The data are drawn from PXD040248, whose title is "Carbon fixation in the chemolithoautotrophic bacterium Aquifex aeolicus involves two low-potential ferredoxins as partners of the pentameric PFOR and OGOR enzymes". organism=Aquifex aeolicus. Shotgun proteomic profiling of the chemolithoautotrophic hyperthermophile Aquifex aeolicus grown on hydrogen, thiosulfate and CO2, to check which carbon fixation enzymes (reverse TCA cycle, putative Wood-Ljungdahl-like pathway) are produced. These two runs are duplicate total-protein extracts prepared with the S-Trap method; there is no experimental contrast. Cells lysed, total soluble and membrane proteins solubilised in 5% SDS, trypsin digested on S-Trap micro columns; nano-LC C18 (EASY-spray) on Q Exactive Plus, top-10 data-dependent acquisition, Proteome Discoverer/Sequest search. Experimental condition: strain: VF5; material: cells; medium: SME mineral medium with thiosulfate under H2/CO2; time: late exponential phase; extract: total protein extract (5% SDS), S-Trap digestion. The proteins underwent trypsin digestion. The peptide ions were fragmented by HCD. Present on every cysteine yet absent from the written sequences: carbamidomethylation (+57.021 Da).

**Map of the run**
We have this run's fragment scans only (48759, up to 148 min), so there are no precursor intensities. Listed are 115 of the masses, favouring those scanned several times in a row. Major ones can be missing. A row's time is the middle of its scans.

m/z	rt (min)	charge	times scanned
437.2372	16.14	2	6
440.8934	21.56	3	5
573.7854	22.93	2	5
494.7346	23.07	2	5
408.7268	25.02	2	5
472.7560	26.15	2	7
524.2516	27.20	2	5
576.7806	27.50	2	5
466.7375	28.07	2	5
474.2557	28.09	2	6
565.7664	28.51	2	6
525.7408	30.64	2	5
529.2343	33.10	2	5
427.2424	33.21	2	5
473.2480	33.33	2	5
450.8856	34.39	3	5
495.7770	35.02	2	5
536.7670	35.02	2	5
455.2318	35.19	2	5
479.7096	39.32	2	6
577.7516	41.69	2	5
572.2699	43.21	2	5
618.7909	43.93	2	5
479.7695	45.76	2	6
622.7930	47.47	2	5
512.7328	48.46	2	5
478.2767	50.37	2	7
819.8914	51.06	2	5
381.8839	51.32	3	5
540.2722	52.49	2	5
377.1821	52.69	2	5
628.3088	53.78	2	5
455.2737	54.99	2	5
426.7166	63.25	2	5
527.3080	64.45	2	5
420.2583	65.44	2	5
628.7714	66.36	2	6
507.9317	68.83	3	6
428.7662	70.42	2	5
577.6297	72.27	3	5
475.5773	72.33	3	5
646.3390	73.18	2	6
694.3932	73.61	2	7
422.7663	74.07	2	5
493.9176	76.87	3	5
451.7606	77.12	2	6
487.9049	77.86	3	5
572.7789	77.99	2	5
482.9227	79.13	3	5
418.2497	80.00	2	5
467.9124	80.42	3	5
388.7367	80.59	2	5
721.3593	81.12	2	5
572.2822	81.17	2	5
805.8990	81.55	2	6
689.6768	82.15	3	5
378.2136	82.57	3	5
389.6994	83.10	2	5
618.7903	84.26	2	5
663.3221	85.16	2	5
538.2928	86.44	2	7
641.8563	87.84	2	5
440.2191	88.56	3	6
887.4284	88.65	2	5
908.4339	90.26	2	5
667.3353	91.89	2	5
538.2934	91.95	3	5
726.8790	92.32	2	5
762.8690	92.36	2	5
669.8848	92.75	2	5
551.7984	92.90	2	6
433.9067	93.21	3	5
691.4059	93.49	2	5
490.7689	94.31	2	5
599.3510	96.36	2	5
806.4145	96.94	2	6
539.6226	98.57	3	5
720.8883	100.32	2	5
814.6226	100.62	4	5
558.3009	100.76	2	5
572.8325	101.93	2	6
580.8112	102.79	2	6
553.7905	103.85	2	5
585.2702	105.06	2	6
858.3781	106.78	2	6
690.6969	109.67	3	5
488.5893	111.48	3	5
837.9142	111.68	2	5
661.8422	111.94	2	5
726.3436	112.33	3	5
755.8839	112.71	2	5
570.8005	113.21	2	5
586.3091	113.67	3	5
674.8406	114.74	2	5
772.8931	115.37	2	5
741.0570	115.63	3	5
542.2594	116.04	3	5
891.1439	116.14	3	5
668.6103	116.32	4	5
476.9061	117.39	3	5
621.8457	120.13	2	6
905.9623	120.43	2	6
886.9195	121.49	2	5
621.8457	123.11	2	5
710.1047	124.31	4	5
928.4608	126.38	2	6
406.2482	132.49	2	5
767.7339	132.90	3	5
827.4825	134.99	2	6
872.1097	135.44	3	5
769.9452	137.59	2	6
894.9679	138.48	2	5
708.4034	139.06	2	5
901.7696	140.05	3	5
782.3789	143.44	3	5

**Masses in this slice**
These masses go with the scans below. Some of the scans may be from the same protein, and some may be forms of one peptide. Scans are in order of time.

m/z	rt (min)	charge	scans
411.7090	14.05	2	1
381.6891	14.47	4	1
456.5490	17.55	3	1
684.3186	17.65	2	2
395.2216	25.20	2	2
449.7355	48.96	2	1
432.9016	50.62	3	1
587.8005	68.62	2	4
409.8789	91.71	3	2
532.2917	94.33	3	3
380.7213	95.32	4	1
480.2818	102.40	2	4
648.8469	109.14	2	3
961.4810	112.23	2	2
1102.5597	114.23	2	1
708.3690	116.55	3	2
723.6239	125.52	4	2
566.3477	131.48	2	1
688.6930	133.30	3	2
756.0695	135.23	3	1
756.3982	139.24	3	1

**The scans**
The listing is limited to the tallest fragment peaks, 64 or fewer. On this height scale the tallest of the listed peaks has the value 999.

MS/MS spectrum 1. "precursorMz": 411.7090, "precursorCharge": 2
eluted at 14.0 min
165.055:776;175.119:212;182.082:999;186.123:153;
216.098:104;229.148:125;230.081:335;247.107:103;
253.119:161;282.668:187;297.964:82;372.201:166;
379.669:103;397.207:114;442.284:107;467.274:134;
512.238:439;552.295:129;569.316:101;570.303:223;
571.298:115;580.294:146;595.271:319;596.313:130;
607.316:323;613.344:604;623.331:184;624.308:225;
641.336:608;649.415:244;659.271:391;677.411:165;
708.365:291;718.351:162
Best candidate: NTRPTAY
Certainty: almost certain
Assignments: [(182.082, "y1"), (641.336, "b6"), (613.344, "a6"), (607.316, "y5"), (708.365, "y6"), (624.308, "b6-NH3"), (570.303, "b5"), (623.331, "b6-H2O"), (372.201, "b3"), (253.119, "y2"), (552.295, "b5-H2O"), (216.098, "b2")]

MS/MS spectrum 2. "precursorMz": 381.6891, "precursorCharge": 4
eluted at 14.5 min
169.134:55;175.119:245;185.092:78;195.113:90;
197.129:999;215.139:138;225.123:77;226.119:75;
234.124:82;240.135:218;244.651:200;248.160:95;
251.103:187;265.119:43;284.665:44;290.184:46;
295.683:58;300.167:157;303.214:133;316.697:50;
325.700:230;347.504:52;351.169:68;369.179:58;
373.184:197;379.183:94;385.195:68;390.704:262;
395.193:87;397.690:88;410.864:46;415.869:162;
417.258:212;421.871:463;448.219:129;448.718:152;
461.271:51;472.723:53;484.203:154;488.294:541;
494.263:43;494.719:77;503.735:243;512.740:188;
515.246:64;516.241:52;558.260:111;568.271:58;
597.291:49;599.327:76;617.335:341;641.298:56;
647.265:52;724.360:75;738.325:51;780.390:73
Best candidate: EIEKEDYEANKR
Certainty: almost certain
Assignments: [(488.294, "y4"), (617.335, "y5"), (390.704, "y6^2"), (175.119, "y1"), (503.735, "y8-H2O^2"), (417.258, "y3"), (244.651, "y4^2"), (512.740, "y8^2"), (300.167, "y5-H2O^2"), (215.139, "a2"), (303.214, "y2"), (448.219, "y7^2"), (225.123, "b2-H2O"), (599.327, "y5-H2O"), (568.271, "y9-NH3^2")]

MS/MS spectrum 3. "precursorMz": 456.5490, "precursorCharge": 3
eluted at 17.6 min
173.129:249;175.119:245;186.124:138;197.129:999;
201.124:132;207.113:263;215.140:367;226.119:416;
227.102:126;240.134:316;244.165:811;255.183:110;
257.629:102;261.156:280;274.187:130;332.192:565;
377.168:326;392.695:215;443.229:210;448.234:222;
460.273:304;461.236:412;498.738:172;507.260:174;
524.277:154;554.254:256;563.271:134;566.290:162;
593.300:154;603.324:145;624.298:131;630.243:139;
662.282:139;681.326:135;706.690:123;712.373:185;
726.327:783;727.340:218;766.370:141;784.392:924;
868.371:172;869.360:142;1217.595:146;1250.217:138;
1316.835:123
Compared with scan 2, this peptide measures about 156.10 Da lighter. Moved by the same mass: scan 2's y3 to 261.156 (y2 here), y4 to 332.192 (y3 here), y5 to 461.236 (y4 here).
Best candidate: EIEKEDYEANK
Certainty: almost certain
Assignments: [(726.327, "b6-H2O"), (332.192, "y3"), (461.236, "y4"), (215.140, "a2"), (261.156, "y2"), (554.254, "b9^2"), (443.229, "y4-H2O"), (868.371, "y7"), (498.738, "y8^2"), (624.298, "y5")]

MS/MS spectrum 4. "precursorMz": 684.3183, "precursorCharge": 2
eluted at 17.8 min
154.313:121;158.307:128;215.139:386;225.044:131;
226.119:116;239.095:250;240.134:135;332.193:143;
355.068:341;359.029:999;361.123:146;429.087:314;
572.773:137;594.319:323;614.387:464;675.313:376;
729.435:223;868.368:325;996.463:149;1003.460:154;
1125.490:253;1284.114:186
Best candidate: EIEKEDYEANK
Certainty: highly likely
Assignments: [(215.139, "a2"), (675.313, "parent-H2O^2"), (868.368, "y7"), (1125.490, "y9"), (996.463, "y8"), (332.193, "y3")]

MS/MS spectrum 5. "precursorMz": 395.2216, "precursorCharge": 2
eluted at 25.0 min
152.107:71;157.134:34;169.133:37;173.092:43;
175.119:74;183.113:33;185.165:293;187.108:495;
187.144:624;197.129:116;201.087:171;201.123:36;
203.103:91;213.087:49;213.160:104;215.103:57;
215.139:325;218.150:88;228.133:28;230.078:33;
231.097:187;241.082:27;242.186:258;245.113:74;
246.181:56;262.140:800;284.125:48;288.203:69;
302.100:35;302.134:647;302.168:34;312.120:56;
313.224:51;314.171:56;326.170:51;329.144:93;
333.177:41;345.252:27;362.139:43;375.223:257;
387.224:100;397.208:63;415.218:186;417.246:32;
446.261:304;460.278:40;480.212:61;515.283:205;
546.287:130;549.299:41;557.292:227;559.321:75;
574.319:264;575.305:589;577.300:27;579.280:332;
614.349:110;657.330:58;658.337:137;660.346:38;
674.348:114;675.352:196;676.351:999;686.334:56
Best candidate: ITEALKD
Certainty: almost certain
Assignments: [(676.351, "y6"), (262.140, "y2"), (302.134, "TEA internal"), (187.144, "a2"), (575.305, "y5"), (215.139, "b2"), (446.261, "y4"), (242.186, "LK internal"), (375.223, "y3"), (557.292, "y5-H2O"), (231.097, "TE internal"), (415.218, "b4"), (201.087, "EA internal"), (658.337, "y6-H2O"), (197.129, "b2-H2O"), (387.224, "a4"), (203.103, "TE-CO internal"), (245.113, "y2-NH3"), (397.208, "b4-H2O"), (314.171, "EAL internal"), (326.170, "b3-H2O"), (313.224, "ALK internal"), (213.087, "TE-H2O internal"), (284.125, "TEA-H2O internal"), (173.092, "EA-CO internal")]

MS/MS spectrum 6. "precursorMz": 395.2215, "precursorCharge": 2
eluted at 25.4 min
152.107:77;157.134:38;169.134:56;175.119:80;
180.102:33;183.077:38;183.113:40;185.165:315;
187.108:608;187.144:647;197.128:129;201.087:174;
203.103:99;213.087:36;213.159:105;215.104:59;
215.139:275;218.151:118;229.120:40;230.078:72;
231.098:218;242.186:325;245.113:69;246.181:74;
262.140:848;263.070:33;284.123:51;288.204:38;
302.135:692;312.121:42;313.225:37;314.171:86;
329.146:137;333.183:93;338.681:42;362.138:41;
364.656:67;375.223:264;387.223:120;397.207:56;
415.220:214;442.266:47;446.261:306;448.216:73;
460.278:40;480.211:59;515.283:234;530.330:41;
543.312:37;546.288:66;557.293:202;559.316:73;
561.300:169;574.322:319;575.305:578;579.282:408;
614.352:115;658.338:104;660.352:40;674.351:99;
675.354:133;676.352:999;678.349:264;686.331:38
Same precursor as scan 5 and at about the same time. Shared peaks include scan 5's b2, b4, y2, y3, y4, y5 and y6.
Best candidate: ITEALKD
Certainty: almost certain
Assignments: [(676.352, "y6"), (262.140, "y2"), (302.135, "TEA internal"), (187.144, "a2"), (575.305, "y5"), (242.186, "LK internal"), (446.261, "y4"), (215.139, "b2"), (375.223, "y3"), (231.098, "TE internal"), (415.220, "b4"), (557.293, "y5-H2O"), (201.087, "EA internal"), (197.128, "b2-H2O"), (387.223, "a4"), (658.338, "y6-H2O"), (203.103, "TE-CO internal"), (314.171, "EAL internal"), (245.113, "y2-NH3"), (397.207, "b4-H2O"), (284.123, "TEA-H2O internal"), (442.266, "EALK internal"), (338.681, "y6^2"), (183.077, "EA-H2O internal"), (313.225, "ALK internal"), (213.087, "TE-H2O internal")]

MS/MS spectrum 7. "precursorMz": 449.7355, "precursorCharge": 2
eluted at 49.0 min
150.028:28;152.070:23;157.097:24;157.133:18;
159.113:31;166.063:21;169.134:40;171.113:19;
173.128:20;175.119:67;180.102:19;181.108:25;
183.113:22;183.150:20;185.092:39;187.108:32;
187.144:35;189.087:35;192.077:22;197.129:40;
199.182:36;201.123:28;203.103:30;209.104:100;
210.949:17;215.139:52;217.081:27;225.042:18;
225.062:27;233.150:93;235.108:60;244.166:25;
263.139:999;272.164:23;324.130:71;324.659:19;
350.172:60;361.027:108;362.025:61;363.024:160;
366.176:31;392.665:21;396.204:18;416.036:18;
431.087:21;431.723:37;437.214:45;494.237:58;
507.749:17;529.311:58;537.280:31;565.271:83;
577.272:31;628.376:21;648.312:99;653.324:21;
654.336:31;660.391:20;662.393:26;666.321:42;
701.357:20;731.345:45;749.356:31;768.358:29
Best candidate: AHDLGATTI
Certainty: almost certain
Assignments: [(209.104, "b2"), (648.312, "b7-H2O"), (233.150, "y2"), (565.271, "b6"), (324.130, "b3"), (494.237, "b5"), (215.139, "y2-H2O"), (437.214, "b4"), (666.321, "b7"), (366.176, "HDL internal"), (749.356, "b8-H2O"), (537.280, "a6"), (181.108, "a2"), (324.659, "b7-H2O^2")]

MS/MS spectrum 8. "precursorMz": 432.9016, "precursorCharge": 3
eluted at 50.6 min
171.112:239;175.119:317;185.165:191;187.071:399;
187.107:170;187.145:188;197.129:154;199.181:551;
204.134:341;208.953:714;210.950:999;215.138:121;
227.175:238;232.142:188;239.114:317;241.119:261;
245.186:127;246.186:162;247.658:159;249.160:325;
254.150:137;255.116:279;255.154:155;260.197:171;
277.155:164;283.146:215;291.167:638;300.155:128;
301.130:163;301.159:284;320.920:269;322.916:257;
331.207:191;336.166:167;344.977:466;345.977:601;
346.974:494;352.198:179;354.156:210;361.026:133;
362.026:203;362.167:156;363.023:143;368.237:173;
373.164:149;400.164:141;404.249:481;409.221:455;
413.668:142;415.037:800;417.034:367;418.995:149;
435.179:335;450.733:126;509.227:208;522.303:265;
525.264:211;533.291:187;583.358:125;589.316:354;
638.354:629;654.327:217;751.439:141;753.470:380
Best candidate: THLGINQELSGK
Certainty: almost certain
Assignments: [(291.167, "y3"), (404.249, "y4"), (409.221, "b4"), (589.316, "y11-H2O^2"), (204.134, "y2"), (239.114, "b2"), (522.303, "b5"), (533.291, "y5"), (352.198, "b3"), (187.107, "y2-NH3")]

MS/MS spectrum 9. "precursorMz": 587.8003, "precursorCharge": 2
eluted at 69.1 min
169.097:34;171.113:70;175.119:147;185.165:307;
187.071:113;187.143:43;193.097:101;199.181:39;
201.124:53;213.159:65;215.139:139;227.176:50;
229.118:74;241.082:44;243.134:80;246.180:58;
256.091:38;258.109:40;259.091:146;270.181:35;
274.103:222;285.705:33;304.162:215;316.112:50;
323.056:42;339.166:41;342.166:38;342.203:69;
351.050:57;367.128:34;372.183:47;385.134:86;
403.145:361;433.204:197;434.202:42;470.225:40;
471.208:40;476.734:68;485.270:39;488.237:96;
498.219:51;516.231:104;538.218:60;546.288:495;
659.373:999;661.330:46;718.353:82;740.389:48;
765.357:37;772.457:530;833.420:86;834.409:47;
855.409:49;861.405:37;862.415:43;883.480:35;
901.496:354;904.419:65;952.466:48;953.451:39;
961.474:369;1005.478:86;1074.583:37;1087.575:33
Best candidate: SGEEIIIEER
Certainty: almost certain
Assignments: [(659.373, "y5"), (772.457, "y6"), (546.288, "y4"), (403.145, "b4"), (901.496, "y7"), (274.103, "b3"), (304.162, "y2"), (433.204, "y3"), (175.119, "y1"), (259.091, "EE internal"), (215.139, "EI-CO internal"), (187.071, "GE internal"), (516.231, "b5"), (488.237, "a5"), (385.134, "b4-H2O"), (243.134, "EI internal"), (498.219, "b5-H2O"), (227.176, "II internal"), (316.112, "GEE internal"), (241.082, "EE-H2O internal"), (199.181, "II-CO internal"), (256.091, "b3-H2O"), (883.480, "y7-H2O")]

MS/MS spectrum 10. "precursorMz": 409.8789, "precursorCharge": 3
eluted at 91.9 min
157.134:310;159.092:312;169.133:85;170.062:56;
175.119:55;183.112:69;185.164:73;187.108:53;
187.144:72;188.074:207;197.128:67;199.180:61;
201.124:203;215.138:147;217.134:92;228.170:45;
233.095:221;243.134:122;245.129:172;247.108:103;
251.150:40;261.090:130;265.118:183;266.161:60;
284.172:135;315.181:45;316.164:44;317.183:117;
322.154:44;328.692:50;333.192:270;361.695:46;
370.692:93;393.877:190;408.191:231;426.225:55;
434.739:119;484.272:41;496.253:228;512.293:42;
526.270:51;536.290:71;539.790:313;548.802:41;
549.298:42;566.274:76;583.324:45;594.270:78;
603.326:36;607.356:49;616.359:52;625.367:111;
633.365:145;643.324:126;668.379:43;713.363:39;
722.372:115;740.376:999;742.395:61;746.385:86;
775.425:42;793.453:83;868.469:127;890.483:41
Best candidate: MEVKPFYWK
Certainty: almost certain
Assignments: [(740.376, "y5"), (539.790, "y8-H2O^2"), (159.092, "immonium W"), (333.192, "y2"), (408.191, "PFY internal"), (496.253, "y3"), (233.095, "a2"), (245.129, "PF internal"), (261.090, "b2"), (868.469, "y6"), (643.324, "y4"), (434.739, "y6^2"), (370.692, "y5^2"), (217.134, "PF-CO internal"), (594.270, "PFYW internal"), (536.290, "KPFY internal"), (426.225, "y6-NH3^2"), (315.181, "y2-H2O"), (228.170, "VK internal"), (316.164, "y2-NH3"), (484.272, "y7^2")]

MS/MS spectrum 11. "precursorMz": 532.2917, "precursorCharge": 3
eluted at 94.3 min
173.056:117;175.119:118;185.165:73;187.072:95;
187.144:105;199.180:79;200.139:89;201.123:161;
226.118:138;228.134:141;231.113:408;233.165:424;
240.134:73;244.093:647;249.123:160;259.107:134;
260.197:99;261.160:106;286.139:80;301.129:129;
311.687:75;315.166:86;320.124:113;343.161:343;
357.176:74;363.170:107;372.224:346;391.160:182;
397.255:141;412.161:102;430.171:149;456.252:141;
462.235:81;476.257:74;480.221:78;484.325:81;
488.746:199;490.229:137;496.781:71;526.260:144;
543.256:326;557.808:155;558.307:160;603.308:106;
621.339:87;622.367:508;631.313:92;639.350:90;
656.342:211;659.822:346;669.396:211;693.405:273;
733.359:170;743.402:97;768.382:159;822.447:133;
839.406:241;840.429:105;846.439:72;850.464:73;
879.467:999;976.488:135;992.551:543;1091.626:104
Best candidate: IFDGAVIGEAPQHLK
Certainty: almost certain
Assignments: [(879.467, "y8"), (244.093, "DGA internal"), (992.551, "y9"), (622.367, "y5"), (233.165, "a2"), (659.822, "b13-NH3^2"), (343.161, "DGAV internal"), (693.405, "y6"), (391.160, "FDGA internal"), (228.134, "GAV internal"), (397.255, "y3"), (822.447, "y7"), (320.124, "FDG internal"), (261.160, "b2"), (603.308, "b6"), (1091.626, "y10"), (260.197, "y2"), (311.687, "y5^2"), (496.781, "y9^2")]

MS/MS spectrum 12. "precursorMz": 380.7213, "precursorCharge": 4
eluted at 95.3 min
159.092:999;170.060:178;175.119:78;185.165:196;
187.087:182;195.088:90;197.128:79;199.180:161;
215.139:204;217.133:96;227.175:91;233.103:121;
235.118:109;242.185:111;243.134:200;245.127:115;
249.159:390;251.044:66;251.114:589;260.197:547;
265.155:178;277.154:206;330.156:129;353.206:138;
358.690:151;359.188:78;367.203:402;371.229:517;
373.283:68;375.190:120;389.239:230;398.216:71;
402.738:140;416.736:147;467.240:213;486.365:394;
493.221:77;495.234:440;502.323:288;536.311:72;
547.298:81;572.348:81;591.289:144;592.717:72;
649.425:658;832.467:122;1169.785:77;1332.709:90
Best candidate: KLPHQEVWLELK
Certainty: almost certain
Assignments: [(159.092, "immonium W"), (260.197, "y2"), (371.229, "y3-H2O"), (367.203, "b6^2"), (502.323, "y4"), (389.239, "y3"), (358.690, "b6-NH3^2"), (416.736, "b7^2"), (591.289, "PHQEV internal"), (832.467, "b7"), (242.185, "b2")]

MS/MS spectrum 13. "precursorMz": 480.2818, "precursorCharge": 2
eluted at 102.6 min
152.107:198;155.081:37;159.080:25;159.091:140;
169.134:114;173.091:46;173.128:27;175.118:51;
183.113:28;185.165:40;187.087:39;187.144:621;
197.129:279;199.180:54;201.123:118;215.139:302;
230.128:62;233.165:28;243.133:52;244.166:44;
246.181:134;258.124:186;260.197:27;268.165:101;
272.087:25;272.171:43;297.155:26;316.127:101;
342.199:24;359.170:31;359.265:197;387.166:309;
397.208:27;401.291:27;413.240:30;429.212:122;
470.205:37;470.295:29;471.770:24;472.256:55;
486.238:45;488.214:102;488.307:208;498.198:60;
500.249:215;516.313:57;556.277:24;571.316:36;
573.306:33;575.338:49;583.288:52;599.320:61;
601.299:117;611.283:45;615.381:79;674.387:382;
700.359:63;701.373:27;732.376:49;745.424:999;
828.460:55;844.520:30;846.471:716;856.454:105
Best candidate: LTAWELVK
Certainty: almost certain
Assignments: [(745.424, "y6"), (846.471, "y7"), (187.144, "a2"), (674.387, "y5"), (387.166, "AWE internal"), (215.139, "b2"), (197.129, "b2-H2O"), (500.249, "AWEL internal"), (488.307, "y4"), (359.265, "y3"), (258.124, "AW internal"), (159.091, "immonium W"), (246.181, "y2"), (429.212, "WEL internal"), (601.299, "b5"), (488.214, "TAWE internal"), (268.165, "b3-H2O"), (316.127, "WE internal"), (230.128, "AW-CO internal"), (472.256, "b4"), (828.460, "y7-H2O"), (583.288, "b5-H2O"), (243.133, "EL internal"), (173.091, "TA internal"), (155.081, "TA-H2O internal"), (573.306, "a5"), (359.170, "TAW internal"), (470.295, "y4-H2O"), (471.770, "parent-NH3^2")]

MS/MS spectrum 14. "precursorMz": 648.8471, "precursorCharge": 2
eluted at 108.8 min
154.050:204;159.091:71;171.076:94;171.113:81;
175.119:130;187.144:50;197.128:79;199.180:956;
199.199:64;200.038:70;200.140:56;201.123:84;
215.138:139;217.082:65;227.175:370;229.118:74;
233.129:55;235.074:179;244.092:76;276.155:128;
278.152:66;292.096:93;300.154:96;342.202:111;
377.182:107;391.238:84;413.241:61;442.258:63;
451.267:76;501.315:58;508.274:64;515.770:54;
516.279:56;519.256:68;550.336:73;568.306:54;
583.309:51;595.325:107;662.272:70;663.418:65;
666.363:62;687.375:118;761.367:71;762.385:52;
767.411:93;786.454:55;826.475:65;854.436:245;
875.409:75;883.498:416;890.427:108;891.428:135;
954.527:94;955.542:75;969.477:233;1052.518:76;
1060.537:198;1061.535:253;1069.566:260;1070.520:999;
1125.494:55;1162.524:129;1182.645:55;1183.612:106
Best candidate: IITDSTAGFLMK
Certainty: almost certain
Assignments: [(1070.520, "y10"), (199.180, "a2"), (227.175, "b2"), (854.436, "y8"), (969.477, "y9"), (215.138, "IT internal"), (377.182, "TAGF internal"), (595.325, "y5"), (1183.612, "y11"), (767.411, "y7"), (391.238, "y3"), (197.128, "IT-H2O internal"), (1052.518, "y10-H2O"), (278.152, "y2"), (217.082, "TD internal"), (666.363, "y6"), (187.144, "IT-CO internal")]

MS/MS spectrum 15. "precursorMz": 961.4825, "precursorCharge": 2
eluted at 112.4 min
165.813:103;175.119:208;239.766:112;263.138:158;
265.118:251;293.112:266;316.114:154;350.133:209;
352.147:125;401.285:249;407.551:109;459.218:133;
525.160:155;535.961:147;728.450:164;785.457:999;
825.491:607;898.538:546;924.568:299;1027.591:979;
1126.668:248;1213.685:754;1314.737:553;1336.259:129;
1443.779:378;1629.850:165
Best candidate: YEGEETSVEIGNNVIIR
Certainty: almost certain
Assignments: [(785.457, "y7"), (1027.591, "y9"), (1213.685, "y11"), (1314.737, "y12"), (898.538, "y8"), (1443.779, "y13"), (293.112, "b2"), (265.118, "a2"), (401.285, "y3"), (1126.668, "y10"), (350.133, "b3"), (175.119, "y1"), (1629.850, "y15"), (728.450, "y6"), (316.114, "EGE internal")]

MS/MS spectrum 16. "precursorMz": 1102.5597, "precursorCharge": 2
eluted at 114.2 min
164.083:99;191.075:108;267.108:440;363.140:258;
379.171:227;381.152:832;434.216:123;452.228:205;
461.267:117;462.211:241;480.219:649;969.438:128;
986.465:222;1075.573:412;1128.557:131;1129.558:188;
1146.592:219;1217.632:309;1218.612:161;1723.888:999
Best candidate: EHNVPFYVAAPTSTIDSNIK picked at isotope +1
Certainty: highly likely
Assignments: [(1723.888, "y16"), (381.152, "b3"), (480.219, "b4"), (267.108, "b2"), (1075.573, "y10"), (1217.632, "y12"), (363.140, "b3-H2O"), (462.211, "b4-H2O"), (986.465, "b8"), (1146.592, "y11"), (1129.558, "y11-NH3"), (1128.557, "b10"), (969.438, "b8-NH3"), (461.267, "y4")]

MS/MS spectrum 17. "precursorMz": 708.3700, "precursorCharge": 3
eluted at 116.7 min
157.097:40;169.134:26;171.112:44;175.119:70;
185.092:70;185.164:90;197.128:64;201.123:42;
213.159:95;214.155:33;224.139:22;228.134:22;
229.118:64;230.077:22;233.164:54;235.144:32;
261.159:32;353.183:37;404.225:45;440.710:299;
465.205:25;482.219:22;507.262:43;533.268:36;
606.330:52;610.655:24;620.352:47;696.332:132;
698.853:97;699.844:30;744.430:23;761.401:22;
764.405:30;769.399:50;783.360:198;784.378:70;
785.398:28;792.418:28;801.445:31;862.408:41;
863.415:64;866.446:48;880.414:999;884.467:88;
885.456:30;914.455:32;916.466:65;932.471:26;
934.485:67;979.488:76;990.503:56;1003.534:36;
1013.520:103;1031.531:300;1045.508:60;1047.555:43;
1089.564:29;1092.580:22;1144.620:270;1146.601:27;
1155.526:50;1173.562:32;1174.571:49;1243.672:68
Best candidate: VAQIAHYTFIVPSYETQR
Certainty: almost certain
Assignments: [(880.414, "y7"), (1031.531, "b9"), (440.710, "y7^2"), (1144.620, "b10"), (783.360, "y6"), (696.332, "y5"), (1013.520, "b9-H2O"), (213.159, "IV internal"), (185.164, "IV-CO internal"), (884.467, "b8"), (979.488, "y8"), (185.092, "PS internal"), (175.119, "y1"), (1243.672, "b11"), (197.128, "VP internal"), (233.164, "FI-CO internal"), (866.446, "b8-H2O"), (620.352, "b6"), (404.225, "y3"), (171.112, "b2"), (507.262, "b9-H2O^2"), (862.408, "y7-H2O"), (157.097, "PS-CO internal"), (1003.534, "a9"), (533.268, "y4"), (261.159, "FI internal"), (169.134, "VP-CO internal"), (1092.580, "y9")]

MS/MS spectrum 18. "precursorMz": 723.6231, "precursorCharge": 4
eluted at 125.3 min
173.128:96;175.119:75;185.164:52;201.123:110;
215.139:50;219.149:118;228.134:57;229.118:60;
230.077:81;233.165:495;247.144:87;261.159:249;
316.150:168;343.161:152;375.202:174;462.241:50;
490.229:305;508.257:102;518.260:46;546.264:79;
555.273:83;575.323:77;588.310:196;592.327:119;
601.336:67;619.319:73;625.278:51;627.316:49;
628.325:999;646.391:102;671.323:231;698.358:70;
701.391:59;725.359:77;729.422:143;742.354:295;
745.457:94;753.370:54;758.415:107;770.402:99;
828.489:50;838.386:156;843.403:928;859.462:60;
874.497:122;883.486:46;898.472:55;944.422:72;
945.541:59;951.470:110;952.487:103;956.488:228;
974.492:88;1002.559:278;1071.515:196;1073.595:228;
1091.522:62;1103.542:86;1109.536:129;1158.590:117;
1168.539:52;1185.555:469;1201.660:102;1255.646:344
Best candidate: VGEHAMVGGLTGVSLDIPPYTVASGQHAK
Certainty: highly likely
Assignments: [(628.325, "y12^2"), (1255.646, "y12"), (316.150, "SLD internal"), (838.386, "b9"), (1109.536, "b12"), (1158.590, "y11"), (951.470, "b10"), (201.123, "y2-NH3"), (555.273, "b12^2"), (546.264, "b12-H2O^2"), (619.319, "y12-H2O^2"), (698.358, "y7"), (1091.522, "b12-H2O"), (228.134, "GGL internal"), (898.472, "y9"), (753.370, "b16-H2O^2"), (625.278, "b6"), (627.316, "y6")]
Probably mixed in: FLNDITAYTTMR (2+, m/z 723.36): y1 175.119, b2 261.159, b3 375.202, b4 490.229, y4 508.257, y6 742.354, y7 843.403, y8 956.488, y9 1071.515, y10 1185.555

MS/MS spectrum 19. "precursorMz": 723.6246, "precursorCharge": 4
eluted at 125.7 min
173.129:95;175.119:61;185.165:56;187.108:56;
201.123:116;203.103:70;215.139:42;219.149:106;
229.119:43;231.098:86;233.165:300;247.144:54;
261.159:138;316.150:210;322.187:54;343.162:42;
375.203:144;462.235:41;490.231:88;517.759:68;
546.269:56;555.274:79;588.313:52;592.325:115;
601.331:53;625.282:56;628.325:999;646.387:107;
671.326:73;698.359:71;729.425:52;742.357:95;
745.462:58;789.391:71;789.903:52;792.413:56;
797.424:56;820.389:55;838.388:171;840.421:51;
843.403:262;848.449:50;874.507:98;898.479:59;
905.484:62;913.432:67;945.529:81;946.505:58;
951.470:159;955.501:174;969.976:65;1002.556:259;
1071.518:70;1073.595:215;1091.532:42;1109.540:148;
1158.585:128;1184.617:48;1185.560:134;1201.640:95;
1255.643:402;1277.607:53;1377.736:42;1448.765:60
The same precursor as scan 18 and at about the same time. Recurring here: that scan's b10, b12, b12^2, y7, y9, y11, y12 and y12^2.
Best candidate: VGEHAMVGGLTGVSLDIPPYTVASGQHAK
Certainty: highly likely
Assignments: [(628.325, "y12^2"), (1255.643, "y12"), (316.150, "SLD internal"), (838.388, "b9"), (951.470, "b10"), (1109.540, "b12"), (1158.585, "y11"), (201.123, "y2-NH3"), (555.274, "b12^2"), (698.359, "y7"), (517.759, "b11-H2O^2"), (898.479, "y9"), (625.282, "b6"), (797.424, "y8"), (546.269, "b12-H2O^2"), (1091.532, "b12-H2O")]
Probably mixed in: FLNDITAYTTMR (2+, m/z 723.36): y1 175.119, b2 261.159, b3 375.203, b4 490.231, y6 742.357, y7 843.403, y9 1071.518, y10 1185.560

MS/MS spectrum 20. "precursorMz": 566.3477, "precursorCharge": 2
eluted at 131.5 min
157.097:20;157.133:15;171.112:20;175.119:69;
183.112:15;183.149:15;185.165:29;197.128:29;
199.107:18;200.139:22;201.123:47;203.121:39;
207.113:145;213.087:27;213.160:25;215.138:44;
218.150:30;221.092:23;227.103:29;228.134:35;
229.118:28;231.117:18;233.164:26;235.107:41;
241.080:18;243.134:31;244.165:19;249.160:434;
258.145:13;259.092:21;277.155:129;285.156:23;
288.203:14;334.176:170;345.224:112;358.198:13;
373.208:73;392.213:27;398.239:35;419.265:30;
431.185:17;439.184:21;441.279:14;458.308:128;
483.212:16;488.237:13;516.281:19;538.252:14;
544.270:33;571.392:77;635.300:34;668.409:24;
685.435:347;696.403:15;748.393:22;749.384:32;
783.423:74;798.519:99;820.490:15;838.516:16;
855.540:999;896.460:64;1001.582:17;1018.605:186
Best candidate: LYGINIIGLR
Certainty: almost certain
Assignments: [(855.540, "y8"), (249.160, "a2"), (685.435, "y6"), (1018.605, "y9"), (334.176, "b3"), (277.155, "b2"), (458.308, "y4"), (345.224, "y3"), (798.519, "y7"), (571.392, "y5"), (175.119, "y1"), (398.239, "GINI internal"), (228.134, "IN internal"), (668.409, "y6-NH3"), (285.156, "GIN internal"), (221.092, "YG internal"), (200.139, "IN-CO internal"), (171.112, "GI internal"), (1001.582, "y9-NH3"), (838.516, "y8-NH3"), (441.279, "y4-NH3"), (288.203, "y2")]

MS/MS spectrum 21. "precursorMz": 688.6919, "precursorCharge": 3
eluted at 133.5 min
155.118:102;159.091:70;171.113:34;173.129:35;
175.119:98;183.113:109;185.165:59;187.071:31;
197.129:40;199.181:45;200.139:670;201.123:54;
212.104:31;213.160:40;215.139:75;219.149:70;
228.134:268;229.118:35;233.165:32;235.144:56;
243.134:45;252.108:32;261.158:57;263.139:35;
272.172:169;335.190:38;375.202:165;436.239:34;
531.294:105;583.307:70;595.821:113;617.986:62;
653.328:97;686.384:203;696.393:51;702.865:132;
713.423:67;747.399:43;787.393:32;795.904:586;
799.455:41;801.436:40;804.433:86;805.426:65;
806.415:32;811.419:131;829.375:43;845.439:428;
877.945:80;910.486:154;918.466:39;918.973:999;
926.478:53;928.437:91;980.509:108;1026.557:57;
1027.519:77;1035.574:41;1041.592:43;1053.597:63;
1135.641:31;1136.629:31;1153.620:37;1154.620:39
Best candidate: NIFVWVDETRPYLQGAR
Certainty: almost certain
Assignments: [(918.973, "y15^2"), (200.139, "a2"), (795.904, "y13^2"), (845.439, "y14^2"), (228.134, "b2"), (375.202, "b3"), (702.865, "y12^2"), (595.821, "y10^2"), (531.294, "y9^2"), (175.119, "y1"), (653.328, "y11^2"), (804.433, "y7"), (159.091, "immonium W"), (261.158, "IF internal"), (787.393, "y13-NH3^2"), (233.165, "IF-CO internal")]

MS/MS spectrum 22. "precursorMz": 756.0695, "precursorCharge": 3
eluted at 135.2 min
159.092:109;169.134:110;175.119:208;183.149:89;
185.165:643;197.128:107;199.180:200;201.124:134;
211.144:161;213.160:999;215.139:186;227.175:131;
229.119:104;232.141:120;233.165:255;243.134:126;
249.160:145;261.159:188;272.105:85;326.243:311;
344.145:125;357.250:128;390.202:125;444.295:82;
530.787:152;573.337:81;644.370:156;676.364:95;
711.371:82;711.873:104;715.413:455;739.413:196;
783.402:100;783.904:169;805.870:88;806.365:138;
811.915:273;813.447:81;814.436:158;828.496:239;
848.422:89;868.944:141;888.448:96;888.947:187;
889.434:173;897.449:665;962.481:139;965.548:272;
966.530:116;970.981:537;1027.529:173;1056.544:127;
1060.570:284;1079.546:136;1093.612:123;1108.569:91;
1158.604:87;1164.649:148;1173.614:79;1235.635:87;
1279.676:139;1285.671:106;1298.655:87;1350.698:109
Best candidate: VLLFGNGGSAADAQHIAAELVGR
Certainty: almost certain
Assignments: [(213.160, "b2"), (897.449, "y19^2"), (185.165, "a2"), (970.981, "y20^2"), (715.413, "y7"), (326.243, "b3"), (811.915, "b17^2"), (965.548, "y9"), (233.165, "LF-CO internal"), (828.496, "y8"), (175.119, "y1"), (199.180, "LL-CO internal"), (261.159, "LF internal"), (888.947, "y19-NH3^2"), (215.139, "EL-CO internal"), (1027.529, "y21^2"), (783.904, "y16^2 13C"), (644.370, "b6"), (1164.649, "y11"), (868.944, "y18^2"), (1279.676, "y12"), (962.481, "y20-NH3^2"), (227.175, "LL internal"), (243.134, "EL internal"), (1093.612, "y10"), (232.141, "y2"), (1350.698, "y13"), (711.873, "y14^2 13C"), (783.402, "y16^2"), (888.448, "y19-H2O^2"), (711.371, "y14^2"), (444.295, "y4"), (573.337, "y5")]

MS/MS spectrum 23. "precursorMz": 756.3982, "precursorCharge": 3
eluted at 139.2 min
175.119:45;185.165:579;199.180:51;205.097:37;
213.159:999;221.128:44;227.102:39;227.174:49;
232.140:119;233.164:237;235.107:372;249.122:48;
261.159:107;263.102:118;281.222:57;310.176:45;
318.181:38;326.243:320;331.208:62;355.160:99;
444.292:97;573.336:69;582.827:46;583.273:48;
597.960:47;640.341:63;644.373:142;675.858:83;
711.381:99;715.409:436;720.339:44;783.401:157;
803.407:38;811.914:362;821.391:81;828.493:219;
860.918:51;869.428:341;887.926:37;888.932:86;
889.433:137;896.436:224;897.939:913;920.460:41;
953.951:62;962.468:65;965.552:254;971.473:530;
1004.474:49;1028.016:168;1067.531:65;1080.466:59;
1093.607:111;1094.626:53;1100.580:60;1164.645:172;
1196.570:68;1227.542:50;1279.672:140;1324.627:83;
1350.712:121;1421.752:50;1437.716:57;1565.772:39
Relative to scan 22, this peptide measures about 0.99 Da heavier. The peaks in common include scan 22's y8, y9, y10, y11, y12, y13, y14^2 and y16^2. Moved by the same mass, divided by the ion's charge: scan 22's y18^2 to 869.428, y19^2 to 897.939, y20^2 to 971.473, y21^2 to 1028.016.
Best candidate: VLLFGN[Deamidated]GGSAADAQHIAAELVGR
Certainty: almost certain
Assignments: [(213.159, "b2"), (897.939, "y19^2"), (185.165, "a2"), (971.473, "y20^2"), (715.409, "y7"), (811.914, "y17^2"), (869.428, "y18^2"), (326.243, "b3"), (965.552, "y9"), (233.164, "LF-CO internal"), (828.493, "y8"), (1164.645, "y11"), (1028.016, "y21^2"), (783.401, "y16^2"), (644.373, "y6"), (1279.672, "y12"), (889.433, "y19-NH3^2"), (1350.712, "y13"), (232.140, "y2"), (1093.607, "y10"), (261.159, "LF internal"), (711.381, "y14^2"), (444.292, "y4"), (888.932, "y19-H2O^2"), (675.858, "y13^2"), (573.336, "y5"), (962.468, "y20-H2O^2"), (640.341, "y12^2"), (331.208, "y3"), (860.918, "y18-NH3^2"), (199.180, "LL-CO internal"), (1421.752, "y14"), (227.174, "LL internal"), (582.827, "y11^2"), (175.119, "y1"), (318.181, "LFG internal"), (803.407, "b17-H2O^2"), (205.097, "FG internal")]

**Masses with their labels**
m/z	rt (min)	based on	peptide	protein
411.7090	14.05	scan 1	NTRPTAY	mtnA
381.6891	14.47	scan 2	EIEKEDYEANKR	mtnA
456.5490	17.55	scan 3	EIEKEDYEANK	mtnA
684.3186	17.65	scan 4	EIEKEDYEANK	mtnA
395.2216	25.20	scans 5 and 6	ITEALKD	mtnA
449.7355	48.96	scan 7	AHDLGATTI	gmhA
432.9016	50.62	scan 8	THLGINQELSGK	mtnA
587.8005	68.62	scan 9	SGEEIIIEER	mtnA
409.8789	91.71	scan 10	MEVKPFYWK	mtnA
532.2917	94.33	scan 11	IFDGAVIGEAPQHLK	lpxA
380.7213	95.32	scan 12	KLPHQEVWLELK	mtnA
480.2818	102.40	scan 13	LTAWELVK	mtnA
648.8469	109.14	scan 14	IITDSTAGFLMK	mtnA
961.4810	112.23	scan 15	YEGEETSVEIGNNVIIR	lpxA
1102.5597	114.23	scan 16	EHNVPFYVAAPTSTIDSNIK picked at isotope +1	mtnA
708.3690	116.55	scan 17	VAQIAHYTFIVPSYETQR	gmhA
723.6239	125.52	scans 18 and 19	VGEHAMVGGLTGVSLDIPPYTVASGQHAK	lpxA
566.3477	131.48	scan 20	LYGINIIGLR	lpxA
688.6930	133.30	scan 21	NIFVWVDETRPYLQGAR	mtnA
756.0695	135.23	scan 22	VLLFGNGGSAADAQHIAAELVGR	gmhA
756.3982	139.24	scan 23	VLLFGN[Deamidated]GGSAADAQHIAAELVGR	gmhA

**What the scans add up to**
- Scans 1, 2, 3, 4, 5, 6, 8, 9, 10, 12, 13, 14, 16 and 21: 12 peptides of Methylthioribose-1-phosphate isomerase (mtnA, O67879). These scans cover residues 5-16, 131-139, 150-161, 209-215, 240-251, 296-320, 327-338, 373-402 and 450-456 of its 456 residues.
- Scans 7, 17, 22 and 23: 3 peptides of Phosphoheptose isomerase (gmhA, O67054). These scans cover residues 44-66, 132-140 and 150-167 of its 191 residues.
- Scans 11, 15, 18, 19 and 20: 4 peptides of Acyl-[acyl-carrier-protein]--UDP-N-acetylglucosamine O-acyltransferase (lpxA, O66862). These scans cover residues 57-88 and 160-198 of its 261 residues.